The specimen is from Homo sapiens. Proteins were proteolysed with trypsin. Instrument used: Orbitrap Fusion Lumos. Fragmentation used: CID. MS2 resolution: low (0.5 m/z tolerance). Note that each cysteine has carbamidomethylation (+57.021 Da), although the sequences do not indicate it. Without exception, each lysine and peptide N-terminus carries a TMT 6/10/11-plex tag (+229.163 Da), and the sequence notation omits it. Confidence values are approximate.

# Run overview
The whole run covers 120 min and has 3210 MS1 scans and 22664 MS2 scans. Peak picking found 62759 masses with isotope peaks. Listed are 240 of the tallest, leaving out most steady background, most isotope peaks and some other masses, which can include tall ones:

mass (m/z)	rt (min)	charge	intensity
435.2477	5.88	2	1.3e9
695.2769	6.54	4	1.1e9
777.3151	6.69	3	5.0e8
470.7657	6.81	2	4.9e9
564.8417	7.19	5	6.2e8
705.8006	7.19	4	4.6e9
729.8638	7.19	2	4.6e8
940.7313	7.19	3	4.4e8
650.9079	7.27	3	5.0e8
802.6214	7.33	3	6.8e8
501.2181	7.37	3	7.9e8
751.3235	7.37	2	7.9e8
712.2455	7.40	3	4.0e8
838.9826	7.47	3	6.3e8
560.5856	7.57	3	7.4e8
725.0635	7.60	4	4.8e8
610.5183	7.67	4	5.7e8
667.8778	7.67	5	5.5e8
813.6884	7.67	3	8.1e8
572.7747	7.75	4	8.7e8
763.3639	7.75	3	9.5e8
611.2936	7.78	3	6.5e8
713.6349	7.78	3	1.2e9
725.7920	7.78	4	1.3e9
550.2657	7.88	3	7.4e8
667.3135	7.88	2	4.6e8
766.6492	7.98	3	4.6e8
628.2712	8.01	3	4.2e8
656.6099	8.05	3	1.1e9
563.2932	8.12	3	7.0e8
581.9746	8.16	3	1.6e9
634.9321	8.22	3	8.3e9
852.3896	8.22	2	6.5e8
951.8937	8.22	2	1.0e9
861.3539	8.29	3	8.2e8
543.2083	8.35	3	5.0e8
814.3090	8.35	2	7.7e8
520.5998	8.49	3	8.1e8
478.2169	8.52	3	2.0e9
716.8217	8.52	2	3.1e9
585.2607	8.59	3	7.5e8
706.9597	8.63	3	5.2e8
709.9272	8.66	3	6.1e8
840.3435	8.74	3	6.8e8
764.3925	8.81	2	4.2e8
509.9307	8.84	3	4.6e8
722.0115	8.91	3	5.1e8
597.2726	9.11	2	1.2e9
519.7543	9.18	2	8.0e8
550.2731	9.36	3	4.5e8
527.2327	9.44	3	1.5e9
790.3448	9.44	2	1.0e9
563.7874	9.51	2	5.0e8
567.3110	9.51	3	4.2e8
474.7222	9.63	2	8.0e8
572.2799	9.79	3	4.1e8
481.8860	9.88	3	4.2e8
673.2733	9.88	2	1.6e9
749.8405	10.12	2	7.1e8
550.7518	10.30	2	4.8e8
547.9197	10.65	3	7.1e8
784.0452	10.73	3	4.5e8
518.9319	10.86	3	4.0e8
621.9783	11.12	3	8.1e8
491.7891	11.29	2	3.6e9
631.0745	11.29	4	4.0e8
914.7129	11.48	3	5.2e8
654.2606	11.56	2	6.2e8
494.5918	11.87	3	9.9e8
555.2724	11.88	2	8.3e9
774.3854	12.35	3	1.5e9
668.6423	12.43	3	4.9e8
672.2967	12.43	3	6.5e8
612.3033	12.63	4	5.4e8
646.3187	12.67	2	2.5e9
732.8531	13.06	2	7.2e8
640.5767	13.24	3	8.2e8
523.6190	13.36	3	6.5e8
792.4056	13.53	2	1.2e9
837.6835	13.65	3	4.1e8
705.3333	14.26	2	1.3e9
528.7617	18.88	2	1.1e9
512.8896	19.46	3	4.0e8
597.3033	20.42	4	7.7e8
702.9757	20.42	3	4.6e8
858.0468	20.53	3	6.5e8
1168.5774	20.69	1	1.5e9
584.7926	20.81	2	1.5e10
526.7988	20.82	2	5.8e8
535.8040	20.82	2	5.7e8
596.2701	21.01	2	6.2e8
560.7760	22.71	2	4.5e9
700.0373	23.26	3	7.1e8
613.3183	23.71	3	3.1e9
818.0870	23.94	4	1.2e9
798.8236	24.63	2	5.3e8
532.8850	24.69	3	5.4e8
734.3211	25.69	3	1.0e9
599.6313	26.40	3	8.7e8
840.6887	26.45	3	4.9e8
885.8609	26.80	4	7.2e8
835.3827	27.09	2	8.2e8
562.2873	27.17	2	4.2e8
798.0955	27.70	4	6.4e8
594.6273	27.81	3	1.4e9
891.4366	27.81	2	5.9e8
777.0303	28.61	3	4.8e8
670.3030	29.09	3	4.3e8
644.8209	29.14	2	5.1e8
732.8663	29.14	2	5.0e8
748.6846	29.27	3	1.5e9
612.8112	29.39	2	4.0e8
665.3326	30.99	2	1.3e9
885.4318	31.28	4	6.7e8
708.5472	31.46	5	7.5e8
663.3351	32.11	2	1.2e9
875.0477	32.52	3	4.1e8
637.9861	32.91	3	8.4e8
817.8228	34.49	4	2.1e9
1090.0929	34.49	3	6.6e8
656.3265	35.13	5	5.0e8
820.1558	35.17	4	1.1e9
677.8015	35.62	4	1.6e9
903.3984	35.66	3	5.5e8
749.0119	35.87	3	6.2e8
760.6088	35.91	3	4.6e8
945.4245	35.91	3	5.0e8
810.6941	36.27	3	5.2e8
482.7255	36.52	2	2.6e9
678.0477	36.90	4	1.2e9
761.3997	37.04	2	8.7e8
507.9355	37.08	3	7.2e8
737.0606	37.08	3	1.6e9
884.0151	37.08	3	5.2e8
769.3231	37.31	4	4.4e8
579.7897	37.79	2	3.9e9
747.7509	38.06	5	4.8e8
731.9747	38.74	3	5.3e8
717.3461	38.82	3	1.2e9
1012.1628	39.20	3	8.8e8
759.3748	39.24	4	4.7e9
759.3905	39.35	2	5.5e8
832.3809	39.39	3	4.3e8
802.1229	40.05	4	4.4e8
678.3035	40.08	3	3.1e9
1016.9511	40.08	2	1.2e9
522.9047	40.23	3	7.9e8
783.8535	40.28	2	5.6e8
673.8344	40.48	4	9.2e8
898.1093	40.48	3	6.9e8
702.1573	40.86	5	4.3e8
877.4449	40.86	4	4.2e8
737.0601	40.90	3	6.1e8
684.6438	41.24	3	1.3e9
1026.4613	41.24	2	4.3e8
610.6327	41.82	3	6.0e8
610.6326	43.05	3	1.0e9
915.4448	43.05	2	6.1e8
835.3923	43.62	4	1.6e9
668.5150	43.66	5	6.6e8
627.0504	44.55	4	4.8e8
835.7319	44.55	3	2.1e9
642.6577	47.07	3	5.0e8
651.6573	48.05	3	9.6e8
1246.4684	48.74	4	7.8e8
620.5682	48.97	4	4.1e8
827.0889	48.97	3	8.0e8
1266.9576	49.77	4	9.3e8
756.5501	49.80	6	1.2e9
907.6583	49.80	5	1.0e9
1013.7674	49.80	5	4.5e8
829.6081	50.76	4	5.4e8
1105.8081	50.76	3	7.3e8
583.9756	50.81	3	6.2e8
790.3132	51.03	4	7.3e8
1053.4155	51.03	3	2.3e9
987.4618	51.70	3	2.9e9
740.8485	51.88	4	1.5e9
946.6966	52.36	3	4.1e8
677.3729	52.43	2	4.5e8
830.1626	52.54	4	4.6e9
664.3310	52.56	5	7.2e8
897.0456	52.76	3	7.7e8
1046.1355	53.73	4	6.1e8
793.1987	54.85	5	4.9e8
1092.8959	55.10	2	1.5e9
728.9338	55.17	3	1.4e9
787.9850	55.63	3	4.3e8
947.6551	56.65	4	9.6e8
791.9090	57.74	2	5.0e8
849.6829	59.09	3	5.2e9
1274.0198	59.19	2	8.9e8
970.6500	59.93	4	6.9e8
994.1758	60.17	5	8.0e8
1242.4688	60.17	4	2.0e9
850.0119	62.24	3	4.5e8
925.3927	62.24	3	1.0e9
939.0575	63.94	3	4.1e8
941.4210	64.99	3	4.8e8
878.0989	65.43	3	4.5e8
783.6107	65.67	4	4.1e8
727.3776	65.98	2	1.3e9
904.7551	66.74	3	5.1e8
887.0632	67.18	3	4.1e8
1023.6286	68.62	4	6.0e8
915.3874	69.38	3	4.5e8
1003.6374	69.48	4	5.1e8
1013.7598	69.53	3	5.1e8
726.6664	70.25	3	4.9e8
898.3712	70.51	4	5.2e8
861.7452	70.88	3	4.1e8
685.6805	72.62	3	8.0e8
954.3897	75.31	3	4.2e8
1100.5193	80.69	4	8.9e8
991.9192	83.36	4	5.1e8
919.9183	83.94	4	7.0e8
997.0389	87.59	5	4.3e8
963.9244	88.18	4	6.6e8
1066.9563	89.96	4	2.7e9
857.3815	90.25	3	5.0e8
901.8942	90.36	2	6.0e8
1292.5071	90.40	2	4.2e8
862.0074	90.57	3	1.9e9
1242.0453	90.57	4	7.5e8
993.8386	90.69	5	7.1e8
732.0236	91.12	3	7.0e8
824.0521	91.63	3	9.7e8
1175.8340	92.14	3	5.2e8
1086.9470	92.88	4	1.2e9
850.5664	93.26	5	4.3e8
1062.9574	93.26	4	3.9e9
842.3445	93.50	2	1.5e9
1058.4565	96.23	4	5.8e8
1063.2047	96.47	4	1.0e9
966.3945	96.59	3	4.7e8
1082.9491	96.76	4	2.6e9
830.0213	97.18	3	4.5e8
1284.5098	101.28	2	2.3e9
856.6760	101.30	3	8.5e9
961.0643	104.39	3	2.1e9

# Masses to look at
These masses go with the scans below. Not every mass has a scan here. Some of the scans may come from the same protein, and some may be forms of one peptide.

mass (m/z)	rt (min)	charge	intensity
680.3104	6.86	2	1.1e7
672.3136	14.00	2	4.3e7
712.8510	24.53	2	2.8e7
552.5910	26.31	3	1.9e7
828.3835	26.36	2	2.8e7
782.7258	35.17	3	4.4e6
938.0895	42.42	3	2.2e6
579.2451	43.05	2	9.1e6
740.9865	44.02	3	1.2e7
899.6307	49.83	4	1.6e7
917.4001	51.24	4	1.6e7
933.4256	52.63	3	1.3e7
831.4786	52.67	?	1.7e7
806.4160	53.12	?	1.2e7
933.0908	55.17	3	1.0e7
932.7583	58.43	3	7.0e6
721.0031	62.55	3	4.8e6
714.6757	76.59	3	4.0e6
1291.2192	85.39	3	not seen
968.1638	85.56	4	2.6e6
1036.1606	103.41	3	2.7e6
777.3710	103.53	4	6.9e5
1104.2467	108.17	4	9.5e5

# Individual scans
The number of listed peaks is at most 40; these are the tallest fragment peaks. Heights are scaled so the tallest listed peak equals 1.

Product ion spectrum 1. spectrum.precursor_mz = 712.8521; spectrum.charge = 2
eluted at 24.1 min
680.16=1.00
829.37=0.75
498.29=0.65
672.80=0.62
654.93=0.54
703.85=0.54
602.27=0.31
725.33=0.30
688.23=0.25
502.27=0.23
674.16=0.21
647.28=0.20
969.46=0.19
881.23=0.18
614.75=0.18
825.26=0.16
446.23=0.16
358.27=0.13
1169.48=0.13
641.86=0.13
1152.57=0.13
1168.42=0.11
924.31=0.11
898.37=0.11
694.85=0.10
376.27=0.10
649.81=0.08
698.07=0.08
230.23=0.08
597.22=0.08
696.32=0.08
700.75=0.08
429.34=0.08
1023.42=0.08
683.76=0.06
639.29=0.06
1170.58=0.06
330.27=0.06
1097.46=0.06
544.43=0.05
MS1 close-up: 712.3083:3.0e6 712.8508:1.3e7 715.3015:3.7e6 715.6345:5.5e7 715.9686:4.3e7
Top hit: QAS[Phospho]PTEVVER (near certain, 99%)
Peaks accounted for: 330.27 [a_1] | 358.27 [b_1] | 429.34 [b_2] | 498.29 [b_3-H3PO4] | 502.27 [y_4] | 696.32 [b_5-H3PO4] | 703.85 [prec-H2O 2+] | 825.26 [b_6-H3PO4] | 829.37 [y_7] | 898.37 [y_8-H3PO4] | 924.31 [b_7-H3PO4] | 969.46 [y_9-H3PO4] | 1023.42 [b_8-H3PO4] | 1152.57 [b_9-H3PO4]

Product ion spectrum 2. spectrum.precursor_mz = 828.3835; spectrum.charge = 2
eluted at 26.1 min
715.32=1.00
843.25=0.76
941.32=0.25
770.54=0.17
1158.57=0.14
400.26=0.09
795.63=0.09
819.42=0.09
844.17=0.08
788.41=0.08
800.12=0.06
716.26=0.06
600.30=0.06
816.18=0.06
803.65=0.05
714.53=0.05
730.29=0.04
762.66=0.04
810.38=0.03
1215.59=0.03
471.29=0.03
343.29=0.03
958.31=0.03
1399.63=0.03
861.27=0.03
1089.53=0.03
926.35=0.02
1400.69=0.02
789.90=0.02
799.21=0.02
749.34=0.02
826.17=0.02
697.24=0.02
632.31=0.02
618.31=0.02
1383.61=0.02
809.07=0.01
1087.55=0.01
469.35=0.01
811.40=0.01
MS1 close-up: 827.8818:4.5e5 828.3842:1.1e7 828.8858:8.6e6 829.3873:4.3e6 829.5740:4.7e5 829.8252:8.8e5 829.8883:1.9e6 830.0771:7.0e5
Top hit: LQEDPNYS[Phospho]PQR (near certain, 99%)
Peaks accounted for: 343.29 [b_1] | 400.26 [y_3] | 469.35 [y_4-H3PO4] | 471.29 [b_2] | 600.30 [b_3] | 632.31 [y_5-H3PO4] | 715.32 [b_4] | 716.26 [b_4 isotope] | 730.29 [y_5] | 819.42 [prec-H2O 2+] | 843.25 [y_7-H3PO4] | 844.17 [y_7-H3PO4 isotope] | 926.35 [b_6] | 941.32 [y_7] | 958.31 [y_8-H3PO4] | 1087.55 [y_9-H3PO4] | 1089.53 [b_7] | 1158.57 [b_8-H3PO4] | 1215.59 [y_10-H3PO4] | 1383.61 [b_10-H3PO4]

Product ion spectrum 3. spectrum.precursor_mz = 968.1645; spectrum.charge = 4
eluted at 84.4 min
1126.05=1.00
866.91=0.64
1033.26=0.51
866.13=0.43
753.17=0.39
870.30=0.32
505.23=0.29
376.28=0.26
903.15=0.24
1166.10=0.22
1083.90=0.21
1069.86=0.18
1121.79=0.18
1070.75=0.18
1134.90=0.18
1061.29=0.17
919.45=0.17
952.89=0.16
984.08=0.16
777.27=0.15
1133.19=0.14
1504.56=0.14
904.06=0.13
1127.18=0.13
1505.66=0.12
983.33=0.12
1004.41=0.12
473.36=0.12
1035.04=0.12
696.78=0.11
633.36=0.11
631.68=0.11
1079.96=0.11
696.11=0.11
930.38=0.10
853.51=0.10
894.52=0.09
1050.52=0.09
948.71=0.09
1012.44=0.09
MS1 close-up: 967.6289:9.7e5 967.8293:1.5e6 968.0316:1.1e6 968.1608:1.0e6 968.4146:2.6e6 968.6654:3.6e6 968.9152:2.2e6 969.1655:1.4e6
Top hit: EEEEEEEEEINIYAVTEEES[Phospho]DEEGSQEK (toss-up, 55%); else EEEEEEEEEINIYAVT[Phospho]EEESDEEGSQEK (long shot, 25%); else EEEEEEEEEINIYAVTEEESDEEGS[Phospho]QEK (long shot, 10%)
The doubt is over which residue is modified.
Peaks accounted for (first sequence): 376.28 [y_1] | 505.23 [y_2] | 633.36 [y_3] | 777.27 [y_5] | 952.89 [y_14 2+] | 983.33 [b_14 2+] | 1004.41 [b_6] | 1033.26 [b_15 2+] | 1069.86 [y_16 2+] | 1083.90 [b_16 2+] | 1126.05 [y_17 2+] | 1504.56 [b_10] | 1505.66 [b_10 isotope]

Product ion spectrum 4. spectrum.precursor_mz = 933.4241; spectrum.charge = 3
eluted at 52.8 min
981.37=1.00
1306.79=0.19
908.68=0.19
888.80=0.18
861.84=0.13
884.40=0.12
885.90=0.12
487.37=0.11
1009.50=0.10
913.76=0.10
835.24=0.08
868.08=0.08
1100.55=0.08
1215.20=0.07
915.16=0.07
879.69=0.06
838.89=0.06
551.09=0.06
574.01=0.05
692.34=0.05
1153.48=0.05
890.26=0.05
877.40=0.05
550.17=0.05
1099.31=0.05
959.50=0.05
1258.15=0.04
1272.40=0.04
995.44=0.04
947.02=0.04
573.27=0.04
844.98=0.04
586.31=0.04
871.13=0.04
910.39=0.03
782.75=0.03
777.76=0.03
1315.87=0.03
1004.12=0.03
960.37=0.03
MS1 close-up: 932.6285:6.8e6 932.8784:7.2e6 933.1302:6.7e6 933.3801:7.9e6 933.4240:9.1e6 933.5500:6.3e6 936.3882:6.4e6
Top hit: RDDIEDGDSMIS[Phospho]SATSDTGSAK isolated at M+2 (toss-up, 45%); else RDDIEDGDSMISS[Phospho]ATSDTGSAK isolated at M+2 (long shot, 15%); else RDDIEDGDSMISSATS[Phospho]DTGSAK isolated at M+2 (long shot, 10%); else RDDIEDGDS[Phospho]MISSATSDTGSAK isolated at M+2 (long shot, 10%)
The doubt is over which residue is modified.
Peaks accounted for (first sequence): 487.37 [b_6 2+] | 692.34 [y_5] | 835.24 [y_15-H3PO4 2+] | 877.40 [y_7-NH3] | 1004.12 [b_17-H3PO4 2+] | 1153.48 [y_10]

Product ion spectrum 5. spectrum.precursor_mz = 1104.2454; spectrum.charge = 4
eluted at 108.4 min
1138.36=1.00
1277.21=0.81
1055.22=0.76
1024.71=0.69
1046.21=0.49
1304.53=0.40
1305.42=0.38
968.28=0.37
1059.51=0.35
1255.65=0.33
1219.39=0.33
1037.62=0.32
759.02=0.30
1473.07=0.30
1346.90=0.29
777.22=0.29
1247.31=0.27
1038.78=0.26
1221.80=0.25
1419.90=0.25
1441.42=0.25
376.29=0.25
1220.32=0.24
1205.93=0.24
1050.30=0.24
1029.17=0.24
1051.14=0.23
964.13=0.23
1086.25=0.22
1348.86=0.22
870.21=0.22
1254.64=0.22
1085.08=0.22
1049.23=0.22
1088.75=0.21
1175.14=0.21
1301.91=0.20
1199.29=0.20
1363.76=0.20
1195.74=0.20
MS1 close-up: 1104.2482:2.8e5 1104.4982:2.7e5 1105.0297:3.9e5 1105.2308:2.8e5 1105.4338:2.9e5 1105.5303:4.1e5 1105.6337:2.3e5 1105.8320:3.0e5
Top hit: GEKEEEEEEEEEINIYAVTEEES[Phospho]DEEGSQEK isolated at M+1 (toss-up, 45%); else GEKEEEEEEEEEINIYAVTEEESDEEGS[Phospho]QEK isolated at M+1 (long shot, 30%); else GEKEEEEEEEEEINIYAVT[Phospho]EEESDEEGSQEK isolated at M+1 (long shot, 10%)
The doubt is over which residue is modified.
Peaks accounted for (first sequence): 376.29 [y_1] | 777.22 [y_5] | 968.28 [b_12 2+] | 1024.71 [b_13 2+] | 1138.36 [b_15 2+] | 1219.39 [b_16 2+ or y_9-H3PO4] | 1304.53 [y_20 2+ or b_18 2+] | 1419.90 [b_20 2+]

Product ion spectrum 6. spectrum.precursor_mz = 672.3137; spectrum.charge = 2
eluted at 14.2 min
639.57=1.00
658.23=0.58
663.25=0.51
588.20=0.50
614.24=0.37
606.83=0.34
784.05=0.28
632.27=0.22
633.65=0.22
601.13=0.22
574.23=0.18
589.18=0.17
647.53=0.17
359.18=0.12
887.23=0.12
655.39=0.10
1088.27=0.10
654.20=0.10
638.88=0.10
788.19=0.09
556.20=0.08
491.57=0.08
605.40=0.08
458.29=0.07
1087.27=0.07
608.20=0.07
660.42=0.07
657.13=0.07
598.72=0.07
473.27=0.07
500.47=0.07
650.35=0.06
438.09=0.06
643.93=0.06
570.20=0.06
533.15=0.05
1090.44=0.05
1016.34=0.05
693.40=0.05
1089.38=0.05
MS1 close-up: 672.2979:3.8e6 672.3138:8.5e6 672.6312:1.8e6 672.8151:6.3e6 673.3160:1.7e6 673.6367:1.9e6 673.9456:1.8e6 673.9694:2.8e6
Top hit: EVMS[Phospho]PTGSAR (near certain, 98%)
Peaks accounted for: 359.18 [b_1] | 458.29 [b_2] | 473.27 [y_5-H2O] | 570.20 [y_6-H2O] | 588.20 [y_6] | 657.13 [y_7-H3PO4] | 658.23 [b_4-H3PO4] | 663.25 [prec-H2O 2+] | 788.19 [y_8-H3PO4] | 887.23 [y_9-H3PO4]

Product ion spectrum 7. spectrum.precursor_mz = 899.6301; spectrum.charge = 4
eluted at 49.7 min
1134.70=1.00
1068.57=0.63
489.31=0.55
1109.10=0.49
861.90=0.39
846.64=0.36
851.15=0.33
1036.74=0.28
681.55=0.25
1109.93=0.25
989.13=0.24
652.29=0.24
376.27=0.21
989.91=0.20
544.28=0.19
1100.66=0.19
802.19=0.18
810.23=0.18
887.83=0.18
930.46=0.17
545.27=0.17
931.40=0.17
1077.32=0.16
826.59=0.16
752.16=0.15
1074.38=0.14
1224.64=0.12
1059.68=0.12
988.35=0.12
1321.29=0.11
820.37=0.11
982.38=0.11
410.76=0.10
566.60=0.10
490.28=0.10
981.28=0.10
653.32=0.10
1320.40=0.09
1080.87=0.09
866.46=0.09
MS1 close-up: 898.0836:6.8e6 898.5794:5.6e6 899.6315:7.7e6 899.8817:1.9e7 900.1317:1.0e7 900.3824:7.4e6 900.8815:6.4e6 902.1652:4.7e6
Top hit: GEADDEDDDEDGQDNQGTVTEGSS[Phospho]PAYLK (likely, 75%); else GEADDEDDDEDGQDNQGTVTEGS[Phospho]SPAYLK (long shot, 15%)
The doubt is over which residue is modified.
Peaks accounted for (first sequence): 376.27 [y_1] | 410.76 [y_5 2+] | 489.31 [y_2] | 490.28 [y_2 isotope] | 566.60 [y_8 2+] | 652.29 [y_3] | 653.32 [y_3 isotope] | 681.55 [y_10 2+] | 820.37 [y_5] | 846.64 [b_6] | 988.35 [y_16 2+] | 1068.57 [b_18 2+] | 1074.38 [y_7] | 1080.87 [y_18 2+] | 1109.10 [b_19-H2O 2+] | 1320.40 [b_10]

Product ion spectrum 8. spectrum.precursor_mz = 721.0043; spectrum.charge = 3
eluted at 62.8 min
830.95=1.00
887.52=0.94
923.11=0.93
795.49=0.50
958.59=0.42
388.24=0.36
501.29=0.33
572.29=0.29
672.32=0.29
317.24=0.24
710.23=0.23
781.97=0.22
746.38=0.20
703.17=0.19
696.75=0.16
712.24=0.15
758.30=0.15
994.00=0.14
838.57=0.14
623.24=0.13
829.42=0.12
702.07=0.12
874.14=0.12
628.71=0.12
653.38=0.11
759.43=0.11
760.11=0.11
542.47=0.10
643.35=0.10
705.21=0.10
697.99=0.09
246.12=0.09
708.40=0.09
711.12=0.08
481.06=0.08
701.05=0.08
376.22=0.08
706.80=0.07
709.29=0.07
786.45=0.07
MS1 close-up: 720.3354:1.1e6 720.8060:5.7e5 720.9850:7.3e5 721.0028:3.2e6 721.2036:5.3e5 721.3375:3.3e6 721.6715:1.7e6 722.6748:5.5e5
Top hit: ALQYGS[Phospho]ESEEDAALAAAR (likely, 70%); else ALQYGSES[Phospho]EEDAALAAAR (long shot, 30%)
The doubt is over which residue is modified.
Peaks accounted for (first sequence): 246.12 [y_2] | 317.24 [y_3] | 388.24 [y_4] | 481.06 [b_7-H3PO4 2+] | 501.29 [y_5] | 542.47 [b_3] | 572.29 [y_6] | 643.35 [y_7] | 653.38 [b_10-H3PO4 2+] | 705.21 [b_4] | 746.38 [b_12-H3PO4 2+] | 758.30 [y_8] | 760.11 [b_11 2+] | 781.97 [b_13-H3PO4 2+] | 786.45 [b_12-H2O 2+] | 795.49 [b_12 2+] | 830.95 [b_13 2+] | 838.57 [b_14-H3PO4 2+] | 874.14 [b_15-H3PO4 2+ or y_16 2+] | 887.52 [y_9 or b_14 2+] | 923.11 [b_15 2+] | 958.59 [b_16 2+] | 994.00 [b_17 2+]

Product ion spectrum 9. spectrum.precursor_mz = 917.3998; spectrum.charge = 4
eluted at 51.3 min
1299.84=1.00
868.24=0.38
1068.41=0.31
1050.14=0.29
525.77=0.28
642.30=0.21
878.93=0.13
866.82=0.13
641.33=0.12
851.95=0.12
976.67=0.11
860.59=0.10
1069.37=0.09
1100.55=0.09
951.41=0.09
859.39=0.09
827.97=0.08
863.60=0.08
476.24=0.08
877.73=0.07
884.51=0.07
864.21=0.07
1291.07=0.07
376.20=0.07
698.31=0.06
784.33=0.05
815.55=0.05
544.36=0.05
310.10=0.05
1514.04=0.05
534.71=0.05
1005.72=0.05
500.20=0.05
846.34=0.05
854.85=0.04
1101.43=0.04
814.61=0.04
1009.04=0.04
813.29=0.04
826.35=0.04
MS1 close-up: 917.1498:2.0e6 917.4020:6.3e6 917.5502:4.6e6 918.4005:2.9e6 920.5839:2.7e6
Top hit: DPAEPETVPDGETPEDENPTEEGADNSS[Phospho]AK isolated at M+1 (toss-up, 50%); else DPAEPETVPDGETPEDENPTEEGADNS[Phospho]SAK isolated at M+1 (long shot, 35%)
The doubt is over which residue is modified.
Peaks accounted for (first sequence): 376.20 [y_1] | 534.71 [b_8 2+] | 642.30 [b_4] | 868.24 [b_6] | 951.41 [b_7-H2O] | 1050.14 [y_17 2+] | 1068.41 [b_8] | 1069.37 [b_8 isotope] | 1100.55 [y_18 2+] | 1299.84 [y_22 2+]

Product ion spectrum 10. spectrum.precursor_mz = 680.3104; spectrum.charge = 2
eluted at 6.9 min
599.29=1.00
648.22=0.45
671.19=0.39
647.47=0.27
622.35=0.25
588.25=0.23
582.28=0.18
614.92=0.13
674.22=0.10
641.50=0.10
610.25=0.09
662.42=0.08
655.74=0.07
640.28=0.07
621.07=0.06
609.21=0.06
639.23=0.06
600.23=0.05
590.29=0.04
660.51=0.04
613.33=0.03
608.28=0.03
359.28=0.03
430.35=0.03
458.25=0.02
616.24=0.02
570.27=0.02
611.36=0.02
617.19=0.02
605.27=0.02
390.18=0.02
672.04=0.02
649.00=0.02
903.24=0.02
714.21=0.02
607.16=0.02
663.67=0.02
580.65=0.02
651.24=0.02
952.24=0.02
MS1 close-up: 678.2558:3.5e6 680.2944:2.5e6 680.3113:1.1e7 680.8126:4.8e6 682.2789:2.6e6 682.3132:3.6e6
Relative to scan 6, this peptide measures about 15.99 Da heavier. The peaks in common include scan 6's b_1, b_2 and y_6.
Top hit: EVM[Oxidation]S[Phospho]PTGSAR (near certain, 98%)
Peaks accounted for: 359.28 [b_1] | 430.35 [a_2] | 458.25 [b_2] | 570.27 [y_6-H2O] | 588.25 [y_6] | 671.19 [prec-H2O 2+] | 674.22 [b_4-H3PO4]

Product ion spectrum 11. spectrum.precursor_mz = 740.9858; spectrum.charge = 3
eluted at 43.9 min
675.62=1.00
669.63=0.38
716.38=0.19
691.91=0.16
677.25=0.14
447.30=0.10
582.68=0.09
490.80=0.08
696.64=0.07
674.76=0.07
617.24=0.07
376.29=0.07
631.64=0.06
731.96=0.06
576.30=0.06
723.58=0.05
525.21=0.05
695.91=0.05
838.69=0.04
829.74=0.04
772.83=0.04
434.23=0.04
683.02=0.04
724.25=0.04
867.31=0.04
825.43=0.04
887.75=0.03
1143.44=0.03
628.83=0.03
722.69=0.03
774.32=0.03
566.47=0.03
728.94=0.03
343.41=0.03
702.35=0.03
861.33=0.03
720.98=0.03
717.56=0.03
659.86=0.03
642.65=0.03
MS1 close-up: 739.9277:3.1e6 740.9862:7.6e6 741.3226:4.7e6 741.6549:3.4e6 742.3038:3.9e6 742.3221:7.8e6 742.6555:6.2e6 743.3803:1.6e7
Top hit: YSHSYLS[Phospho]DS[Phospho]DTEAK (near certain, 98%)
Peaks accounted for: 376.29 [y_1] | 434.23 [b_5 2+] | 447.30 [y_2] | 490.80 [b_6 2+] | 525.21 [b_7-H3PO4 2+] | 576.30 [y_3] | 582.68 [b_8-H3PO4 2+] | 617.24 [b_3] | 628.83 [y_9-H3PO4 2+] | 631.64 [b_8 2+] | 677.25 [y_4] | 772.83 [b_10 2+] | 838.69 [b_12-H3PO4 2+] | 861.33 [y_6-H3PO4] | 867.31 [b_5] | 887.75 [b_12 2+] | 1143.44 [y_8-H3PO4]

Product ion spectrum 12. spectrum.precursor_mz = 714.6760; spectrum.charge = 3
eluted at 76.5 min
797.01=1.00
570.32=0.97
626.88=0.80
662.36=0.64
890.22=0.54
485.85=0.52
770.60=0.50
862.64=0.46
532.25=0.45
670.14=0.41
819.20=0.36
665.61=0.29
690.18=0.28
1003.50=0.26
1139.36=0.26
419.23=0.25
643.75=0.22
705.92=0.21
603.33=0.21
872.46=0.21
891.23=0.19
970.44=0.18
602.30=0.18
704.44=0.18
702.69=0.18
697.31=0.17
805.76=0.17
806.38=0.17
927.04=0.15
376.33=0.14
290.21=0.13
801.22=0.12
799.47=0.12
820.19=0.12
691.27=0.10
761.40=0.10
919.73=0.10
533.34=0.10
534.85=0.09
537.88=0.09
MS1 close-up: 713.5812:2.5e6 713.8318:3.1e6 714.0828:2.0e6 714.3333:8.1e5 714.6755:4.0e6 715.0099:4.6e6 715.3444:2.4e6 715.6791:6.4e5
Top hit: EELNS[Phospho]SVAIADTALEDR (toss-up, 55%); else EELNSS[Phospho]VAIADTALEDR (toss-up, 40%)
The doubt is over which residue is modified.
Peaks accounted for (first sequence): 290.21 [y_2] | 419.23 [y_3] | 532.25 [y_4] | 533.34 [y_4 isotope] | 534.85 [b_7 2+] | 537.88 [y_10 2+] | 570.32 [b_8 2+] | 603.33 [y_5] | 626.88 [b_9 2+] | 662.36 [b_10 2+] | 665.61 [y_13-H3PO4 2+] | 697.31 [b_4-H2O] | 704.44 [y_6] | 761.40 [b_12-H2O 2+] | 770.60 [b_12 2+] | 797.01 [b_13-H2O 2+] | 805.76 [b_13 2+] | 819.20 [y_7] | 820.19 [y_7 isotope] | 862.64 [b_14 2+] | 890.22 [y_8] | 891.23 [y_8 isotope] | 927.04 [b_15 2+] | 970.44 [b_7-H3PO4] | 1003.50 [y_9] | 1139.36 [b_8]

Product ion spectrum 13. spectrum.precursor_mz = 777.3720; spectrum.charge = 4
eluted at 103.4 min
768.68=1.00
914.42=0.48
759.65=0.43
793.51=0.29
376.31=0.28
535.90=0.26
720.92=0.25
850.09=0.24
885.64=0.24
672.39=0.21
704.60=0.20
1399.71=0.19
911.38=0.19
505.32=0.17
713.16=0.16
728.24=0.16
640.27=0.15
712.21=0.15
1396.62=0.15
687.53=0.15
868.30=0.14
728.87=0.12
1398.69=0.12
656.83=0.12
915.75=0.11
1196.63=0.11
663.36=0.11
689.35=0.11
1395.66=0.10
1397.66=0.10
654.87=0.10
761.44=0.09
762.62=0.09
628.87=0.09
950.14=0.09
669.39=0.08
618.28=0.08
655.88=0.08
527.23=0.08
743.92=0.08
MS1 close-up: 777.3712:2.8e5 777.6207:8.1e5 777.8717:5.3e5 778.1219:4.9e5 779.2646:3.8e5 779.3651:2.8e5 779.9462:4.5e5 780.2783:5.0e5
Top hit: LEQLESGEEELVLAEYES[Phospho]DEEK (likely, 80%); else LEQLESGEEELVLAEY[Phospho]ESDEEK (long shot, 5%)
The doubt is over which residue is modified.
Peaks accounted for (first sequence): 376.31 [y_1] | 505.32 [y_2] | 669.39 [y_8 2+] | 687.53 [b_10 2+] | 743.92 [b_11 2+] | 761.44 [y_10 2+] | 793.51 [b_12 2+] | 850.09 [b_13 2+] | 885.64 [b_14 2+] | 950.14 [b_15 2+]

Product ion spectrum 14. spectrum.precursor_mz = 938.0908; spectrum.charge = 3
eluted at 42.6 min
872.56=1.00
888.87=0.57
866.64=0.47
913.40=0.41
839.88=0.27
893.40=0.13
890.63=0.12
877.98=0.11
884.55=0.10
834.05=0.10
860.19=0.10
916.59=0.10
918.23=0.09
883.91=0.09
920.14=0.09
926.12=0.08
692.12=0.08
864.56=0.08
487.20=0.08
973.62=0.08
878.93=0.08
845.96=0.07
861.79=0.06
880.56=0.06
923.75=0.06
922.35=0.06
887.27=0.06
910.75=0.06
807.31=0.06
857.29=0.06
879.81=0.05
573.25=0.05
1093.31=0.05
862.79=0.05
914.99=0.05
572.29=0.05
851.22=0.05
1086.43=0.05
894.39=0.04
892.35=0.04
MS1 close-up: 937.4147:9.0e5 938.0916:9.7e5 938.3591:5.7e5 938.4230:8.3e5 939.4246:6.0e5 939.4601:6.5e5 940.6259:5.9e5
Top hit: RDDIEDGDSM[Oxidation]ISS[Phospho]ATSDTGSAK (long shot, 35%); else RDDIEDGDSM[Oxidation]IS[Phospho]SATSDTGSAK (long shot, 20%); else RDDIEDGDSM[Oxidation]ISSAT[Phospho]SDTGSAK (long shot, 15%); else RDDIEDGDSM[Oxidation]ISSATS[Phospho]DTGSAK (long shot, 10%)
The doubt is over which residue is modified.
Peaks accounted for (first sequence): 487.20 [b_6 2+] | 807.31 [y_6] | 973.62 [b_6]

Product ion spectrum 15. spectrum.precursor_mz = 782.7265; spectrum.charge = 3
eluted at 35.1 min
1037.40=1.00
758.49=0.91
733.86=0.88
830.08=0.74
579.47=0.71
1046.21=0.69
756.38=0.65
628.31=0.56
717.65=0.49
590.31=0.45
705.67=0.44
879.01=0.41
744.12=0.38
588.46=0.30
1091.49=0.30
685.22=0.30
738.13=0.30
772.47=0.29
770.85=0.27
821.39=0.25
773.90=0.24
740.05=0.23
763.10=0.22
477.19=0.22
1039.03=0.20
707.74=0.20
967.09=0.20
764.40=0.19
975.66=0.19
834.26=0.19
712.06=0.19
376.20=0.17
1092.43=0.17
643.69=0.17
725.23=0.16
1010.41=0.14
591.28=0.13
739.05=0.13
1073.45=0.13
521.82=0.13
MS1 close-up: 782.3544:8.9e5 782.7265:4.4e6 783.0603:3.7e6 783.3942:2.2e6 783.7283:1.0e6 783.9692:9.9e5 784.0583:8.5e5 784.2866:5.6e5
Top hit: S[Phospho]QKEEDEQEDLTK (near certain, 99%)
Peaks accounted for: 376.20 [y_1] | 477.19 [y_2] | 521.82 [b_5-H3PO4 2+] | 579.47 [b_6-H3PO4 2+] | 590.31 [y_3] | 591.28 [y_3 isotope] | 628.31 [b_6 2+] | 643.69 [b_7-H3PO4 2+] | 707.74 [b_8-H3PO4 2+] | 772.47 [b_9-H3PO4 2+] | 821.39 [b_9 2+] | 830.08 [b_10-H3PO4 2+] | 834.26 [y_5] | 879.01 [b_10 2+] | 975.66 [y_12 2+] | 1091.49 [y_7] | 1092.43 [y_7 isotope]

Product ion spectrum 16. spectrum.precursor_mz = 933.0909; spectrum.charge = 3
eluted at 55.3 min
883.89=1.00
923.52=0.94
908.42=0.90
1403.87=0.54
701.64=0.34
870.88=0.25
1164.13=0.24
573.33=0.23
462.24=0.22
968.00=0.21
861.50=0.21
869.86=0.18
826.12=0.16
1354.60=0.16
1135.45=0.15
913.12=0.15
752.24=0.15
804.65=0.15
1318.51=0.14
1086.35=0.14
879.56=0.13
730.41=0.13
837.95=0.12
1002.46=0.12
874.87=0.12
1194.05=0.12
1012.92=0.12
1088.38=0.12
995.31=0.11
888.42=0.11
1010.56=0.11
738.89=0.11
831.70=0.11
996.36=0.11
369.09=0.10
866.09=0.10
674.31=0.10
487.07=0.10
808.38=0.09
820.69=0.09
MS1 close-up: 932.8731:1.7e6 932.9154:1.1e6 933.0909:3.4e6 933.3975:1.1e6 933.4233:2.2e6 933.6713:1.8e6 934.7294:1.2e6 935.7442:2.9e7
Top hit: RDDIEDGDSMISSATSDTGS[Phospho]AK isolated at M+1 (long shot, 35%); else RDDIEDGDSMISSATSDT[Phospho]GSAK isolated at M+1 (long shot, 15%); else RDDIEDGDSMISSATS[Phospho]DTGSAK isolated at M+1 (long shot, 10%); else RDDIEDGDSMISS[Phospho]ATSDTGSAK isolated at M+1 (long shot, 10%)
The doubt is over which residue is modified.
Peaks accounted for (first sequence): 573.33 [y_4-H3PO4 or b_8 2+] | 674.31 [y_5-H3PO4] | 738.89 [b_11 2+] | 826.12 [b_13 2+] | 861.50 [b_14 2+] | 874.87 [y_15-H2O 2+] | 883.89 [y_15 2+] | 1002.46 [a_7] | 1012.92 [b_17 2+] | 1135.45 [y_10-H3PO4]

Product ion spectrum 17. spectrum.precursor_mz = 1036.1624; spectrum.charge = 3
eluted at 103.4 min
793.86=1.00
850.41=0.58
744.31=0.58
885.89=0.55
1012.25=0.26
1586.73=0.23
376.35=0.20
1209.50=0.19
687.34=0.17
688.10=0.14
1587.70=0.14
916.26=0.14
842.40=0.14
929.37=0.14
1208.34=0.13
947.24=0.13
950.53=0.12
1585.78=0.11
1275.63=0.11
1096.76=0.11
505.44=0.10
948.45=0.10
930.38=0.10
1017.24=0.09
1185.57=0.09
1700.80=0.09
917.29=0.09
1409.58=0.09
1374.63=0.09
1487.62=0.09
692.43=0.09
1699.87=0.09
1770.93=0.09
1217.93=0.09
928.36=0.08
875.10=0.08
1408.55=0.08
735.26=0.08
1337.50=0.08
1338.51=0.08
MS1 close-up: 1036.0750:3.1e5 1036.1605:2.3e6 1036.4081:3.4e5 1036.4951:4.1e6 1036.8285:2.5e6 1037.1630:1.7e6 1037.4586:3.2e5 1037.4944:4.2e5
Top hit: LEQLESGEEELVLAEYES[Phospho]DEEK (very likely, 90%)
Peaks accounted for: 376.35 [y_1] | 505.44 [y_2] | 687.34 [b_10 2+] | 744.31 [b_11 2+] | 793.86 [b_12 2+] | 842.40 [b_5] | 850.41 [b_13 2+] | 885.89 [b_14 2+] | 916.26 [y_5] | 917.29 [y_5 isotope] | 929.37 [b_6] | 930.38 [b_6 isotope] | 947.24 [y_6-H3PO4 or y_14-H3PO4 2+] | 1012.25 [y_15-H3PO4 2+] | 1208.34 [y_7] | 1337.50 [y_8] | 1338.51 [y_8 isotope] | 1408.55 [y_9] | 1409.58 [y_9 isotope] | 1585.78 [b_12]

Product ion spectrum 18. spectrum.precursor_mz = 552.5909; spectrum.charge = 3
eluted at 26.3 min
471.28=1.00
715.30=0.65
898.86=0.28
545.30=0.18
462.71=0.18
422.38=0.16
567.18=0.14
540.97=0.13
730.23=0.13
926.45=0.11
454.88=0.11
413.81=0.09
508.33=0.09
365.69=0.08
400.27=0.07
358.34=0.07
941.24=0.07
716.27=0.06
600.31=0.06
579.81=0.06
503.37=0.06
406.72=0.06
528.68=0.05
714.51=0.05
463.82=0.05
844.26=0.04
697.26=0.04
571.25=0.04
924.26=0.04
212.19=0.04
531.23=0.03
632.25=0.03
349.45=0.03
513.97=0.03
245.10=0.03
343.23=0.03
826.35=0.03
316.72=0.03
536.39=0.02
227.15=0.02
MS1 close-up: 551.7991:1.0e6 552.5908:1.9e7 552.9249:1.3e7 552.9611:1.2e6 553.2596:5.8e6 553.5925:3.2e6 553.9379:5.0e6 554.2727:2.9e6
Same neutral mass as scan 2, at another charge and at about the same time. The peaks in common include scan 2's b_1, b_3, b_4, b_6, y_3, y_5 and y_7.
Top hit: LQEDPNYS[Phospho]PQR (near certain, 99%)
Peaks accounted for: 316.72 [y_5-H3PO4 2+] | 343.23 [b_1] | 365.69 [y_5 2+] | 400.27 [y_3] | 406.72 [b_5 2+] | 413.81 [y_6-H2O 2+] | 422.38 [y_7-H3PO4 2+ or y_6 2+] | 454.88 [b_6-H2O 2+] | 471.28 [b_2 or y_7 2+] | 528.68 [y_8 2+] | 545.30 [b_7 2+] | 567.18 [y_4] | 579.81 [b_8-H3PO4 2+] | 600.31 [b_3] | 632.25 [y_5-H3PO4] | 697.26 [b_4-H2O] | 715.30 [b_4] | 716.27 [b_4 isotope] | 730.23 [y_5] | 844.26 [y_6] | 926.45 [b_6] | 941.24 [y_7]

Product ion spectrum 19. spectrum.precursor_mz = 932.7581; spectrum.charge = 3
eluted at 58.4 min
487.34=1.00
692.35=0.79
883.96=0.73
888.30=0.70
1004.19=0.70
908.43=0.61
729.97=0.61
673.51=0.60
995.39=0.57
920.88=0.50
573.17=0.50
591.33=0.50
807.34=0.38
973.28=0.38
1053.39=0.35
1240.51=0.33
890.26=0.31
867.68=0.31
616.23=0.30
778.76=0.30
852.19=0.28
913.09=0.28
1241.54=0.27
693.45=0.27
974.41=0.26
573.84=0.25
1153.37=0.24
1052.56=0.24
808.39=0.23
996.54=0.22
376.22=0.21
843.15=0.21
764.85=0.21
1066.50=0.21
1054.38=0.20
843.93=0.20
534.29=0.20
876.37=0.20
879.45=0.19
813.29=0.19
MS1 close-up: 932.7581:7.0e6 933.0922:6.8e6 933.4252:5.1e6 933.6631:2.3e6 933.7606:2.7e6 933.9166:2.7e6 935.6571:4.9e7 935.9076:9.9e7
Top hit: RDDIEDGDS[Phospho]MISSATSDTGSAK (near certain, 98%)
Peaks accounted for: 376.22 [y_1] | 487.34 [b_6 2+] | 534.29 [y_3] | 573.17 [b_8 2+] | 591.33 [y_4] | 616.23 [b_3] | 673.51 [b_10-H3PO4 2+] | 692.35 [y_5] | 693.45 [y_5 isotope] | 729.97 [b_11-H3PO4 2+] | 778.76 [b_11 2+] | 807.34 [y_6] | 808.39 [y_6 isotope] | 813.29 [b_12-H2O 2+] | 852.19 [b_14-H3PO4 2+] | 876.37 [y_7-H2O] | 883.96 [y_15 2+] | 920.88 [y_17-H3PO4 2+] | 973.28 [b_6] | 974.41 [b_6 isotope] | 995.39 [y_8] | 996.54 [y_8 isotope] | 1004.19 [b_17-H3PO4 2+] | 1053.39 [b_17 2+] | 1066.50 [y_9] | 1153.37 [y_10] | 1240.51 [y_11] | 1241.54 [y_11 isotope]

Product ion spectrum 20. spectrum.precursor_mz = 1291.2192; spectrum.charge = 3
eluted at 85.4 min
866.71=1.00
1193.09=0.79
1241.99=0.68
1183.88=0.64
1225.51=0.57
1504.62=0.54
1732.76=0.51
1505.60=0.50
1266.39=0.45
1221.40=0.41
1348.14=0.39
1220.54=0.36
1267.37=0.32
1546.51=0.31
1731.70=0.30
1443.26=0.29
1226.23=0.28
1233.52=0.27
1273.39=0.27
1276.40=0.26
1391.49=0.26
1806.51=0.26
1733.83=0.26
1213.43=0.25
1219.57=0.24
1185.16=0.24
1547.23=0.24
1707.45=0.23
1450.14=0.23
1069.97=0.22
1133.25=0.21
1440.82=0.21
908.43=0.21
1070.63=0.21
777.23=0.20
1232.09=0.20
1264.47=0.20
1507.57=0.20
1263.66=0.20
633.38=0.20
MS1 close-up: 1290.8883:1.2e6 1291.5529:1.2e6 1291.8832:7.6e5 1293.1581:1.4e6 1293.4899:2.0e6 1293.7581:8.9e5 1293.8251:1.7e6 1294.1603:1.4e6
Top hit: EEEEEEEEEINIYAVTEEES[Phospho]DEEGSQEK isolated at M+2 (toss-up, 55%); else EEEEEEEEEINIYAVTEEESDEEGS[Phospho]QEK isolated at M+2 (long shot, 15%); else EEEEEEEEEINIYAVT[Phospho]EEESDEEGSQEK isolated at M+2 (long shot, 10%)
The doubt is over which residue is modified.
Peaks accounted for (first sequence): 633.38 [y_3] | 777.23 [y_5] | 1069.97 [y_16 2+] | 1133.25 [b_7] | 1183.88 [y_18 2+] | 1219.57 [y_9-H3PO4] | 1391.49 [b_9] | 1504.62 [b_10] | 1505.60 [b_10 isotope] | 1547.23 [b_23 2+] | 1707.45 [y_27-H3PO4 2+ or y_13-H3PO4] | 1731.70 [b_12]

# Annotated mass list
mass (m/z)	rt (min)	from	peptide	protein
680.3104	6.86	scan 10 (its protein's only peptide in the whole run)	EVM[Oxidation]S[Phospho]PTGSAR	MSI1 (rests on one peptide)
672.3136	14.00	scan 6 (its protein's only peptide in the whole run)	EVMS[Phospho]PTGSAR	MSI1 (rests on one peptide)
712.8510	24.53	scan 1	QAS[Phospho]PTEVVER	PUM2
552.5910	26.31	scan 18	LQEDPNYS[Phospho]PQR	BAG6
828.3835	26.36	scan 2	LQEDPNYS[Phospho]PQR	BAG6
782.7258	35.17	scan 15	S[Phospho]QKEEDEQEDLTK	SMARCC1
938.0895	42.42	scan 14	RDDIEDGDSM[Oxidation]ISS[Phospho]ATSDTGSAK (only a guess)	PBRM1, if the peptide is right
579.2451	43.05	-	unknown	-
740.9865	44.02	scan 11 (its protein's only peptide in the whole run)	YSHSYLS[Phospho]DS[Phospho]DTEAK	MYO18A (rests on one peptide)
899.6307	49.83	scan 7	GEADDEDDDEDGQDNQGTVTEGSS[Phospho]PAYLK (site uncertain)	PBRM1
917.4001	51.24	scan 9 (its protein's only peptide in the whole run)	DPAEPETVPDGETPEDENPTEEGADNSS[Phospho]AK isolated at M+1 (site uncertain)	RBM19 (rests on one peptide)
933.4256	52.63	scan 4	RDDIEDGDSMIS[Phospho]SATSDTGSAK isolated at M+2 (only a guess)	PBRM1, if the peptide is right
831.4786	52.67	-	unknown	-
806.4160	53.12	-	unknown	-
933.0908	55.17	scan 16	RDDIEDGDSMISSATSDTGS[Phospho]AK isolated at M+1 (only a guess)	PBRM1, if the peptide is right
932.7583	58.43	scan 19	RDDIEDGDS[Phospho]MISSATSDTGSAK	PBRM1
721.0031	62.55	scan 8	ALQYGS[Phospho]ESEEDAALAAAR (site uncertain)	PBRM1
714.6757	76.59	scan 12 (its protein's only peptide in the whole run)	EELNS[Phospho]SVAIADTALEDR (site uncertain)	SRBD1 (rests on one peptide)
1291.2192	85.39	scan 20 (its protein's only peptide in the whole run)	EEEEEEEEEINIYAVTEEES[Phospho]DEEGSQEK isolated at M+2 (uncertain)	ISY1, if the peptide is right (rests on one peptide)
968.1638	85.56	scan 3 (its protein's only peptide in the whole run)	EEEEEEEEEINIYAVTEEES[Phospho]DEEGSQEK (site uncertain)	ISY1 (rests on one peptide)
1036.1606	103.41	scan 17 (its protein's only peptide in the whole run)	LEQLESGEEELVLAEYES[Phospho]DEEK	DDX11 (or a close relative) (rests on one peptide)
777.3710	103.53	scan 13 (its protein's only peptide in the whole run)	LEQLESGEEELVLAEYES[Phospho]DEEK (site uncertain)	DDX11 (or a close relative) (rests on one peptide)
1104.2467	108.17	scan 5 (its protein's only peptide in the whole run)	GEKEEEEEEEEEINIYAVTEEES[Phospho]DEEGSQEK isolated at M+1 (site uncertain)	ISY1 (rests on one peptide)

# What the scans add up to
- Scans 3 and 5: 2 peptides of Pre-mRNA-splicing factor ISY1 homolog (ISY1, Q9ULR0). These scans cover residues 200-230 of its 285 residues. Scan 20 may belong here too.
- Scans 7, 8 and 19: 3 peptides of Protein polybromo-1 (PBRM1, Q86U86). These scans cover residues 155-183, 348-365 and 490-511 of its 1689 residues. Scans 4, 14 and 16 may belong here too.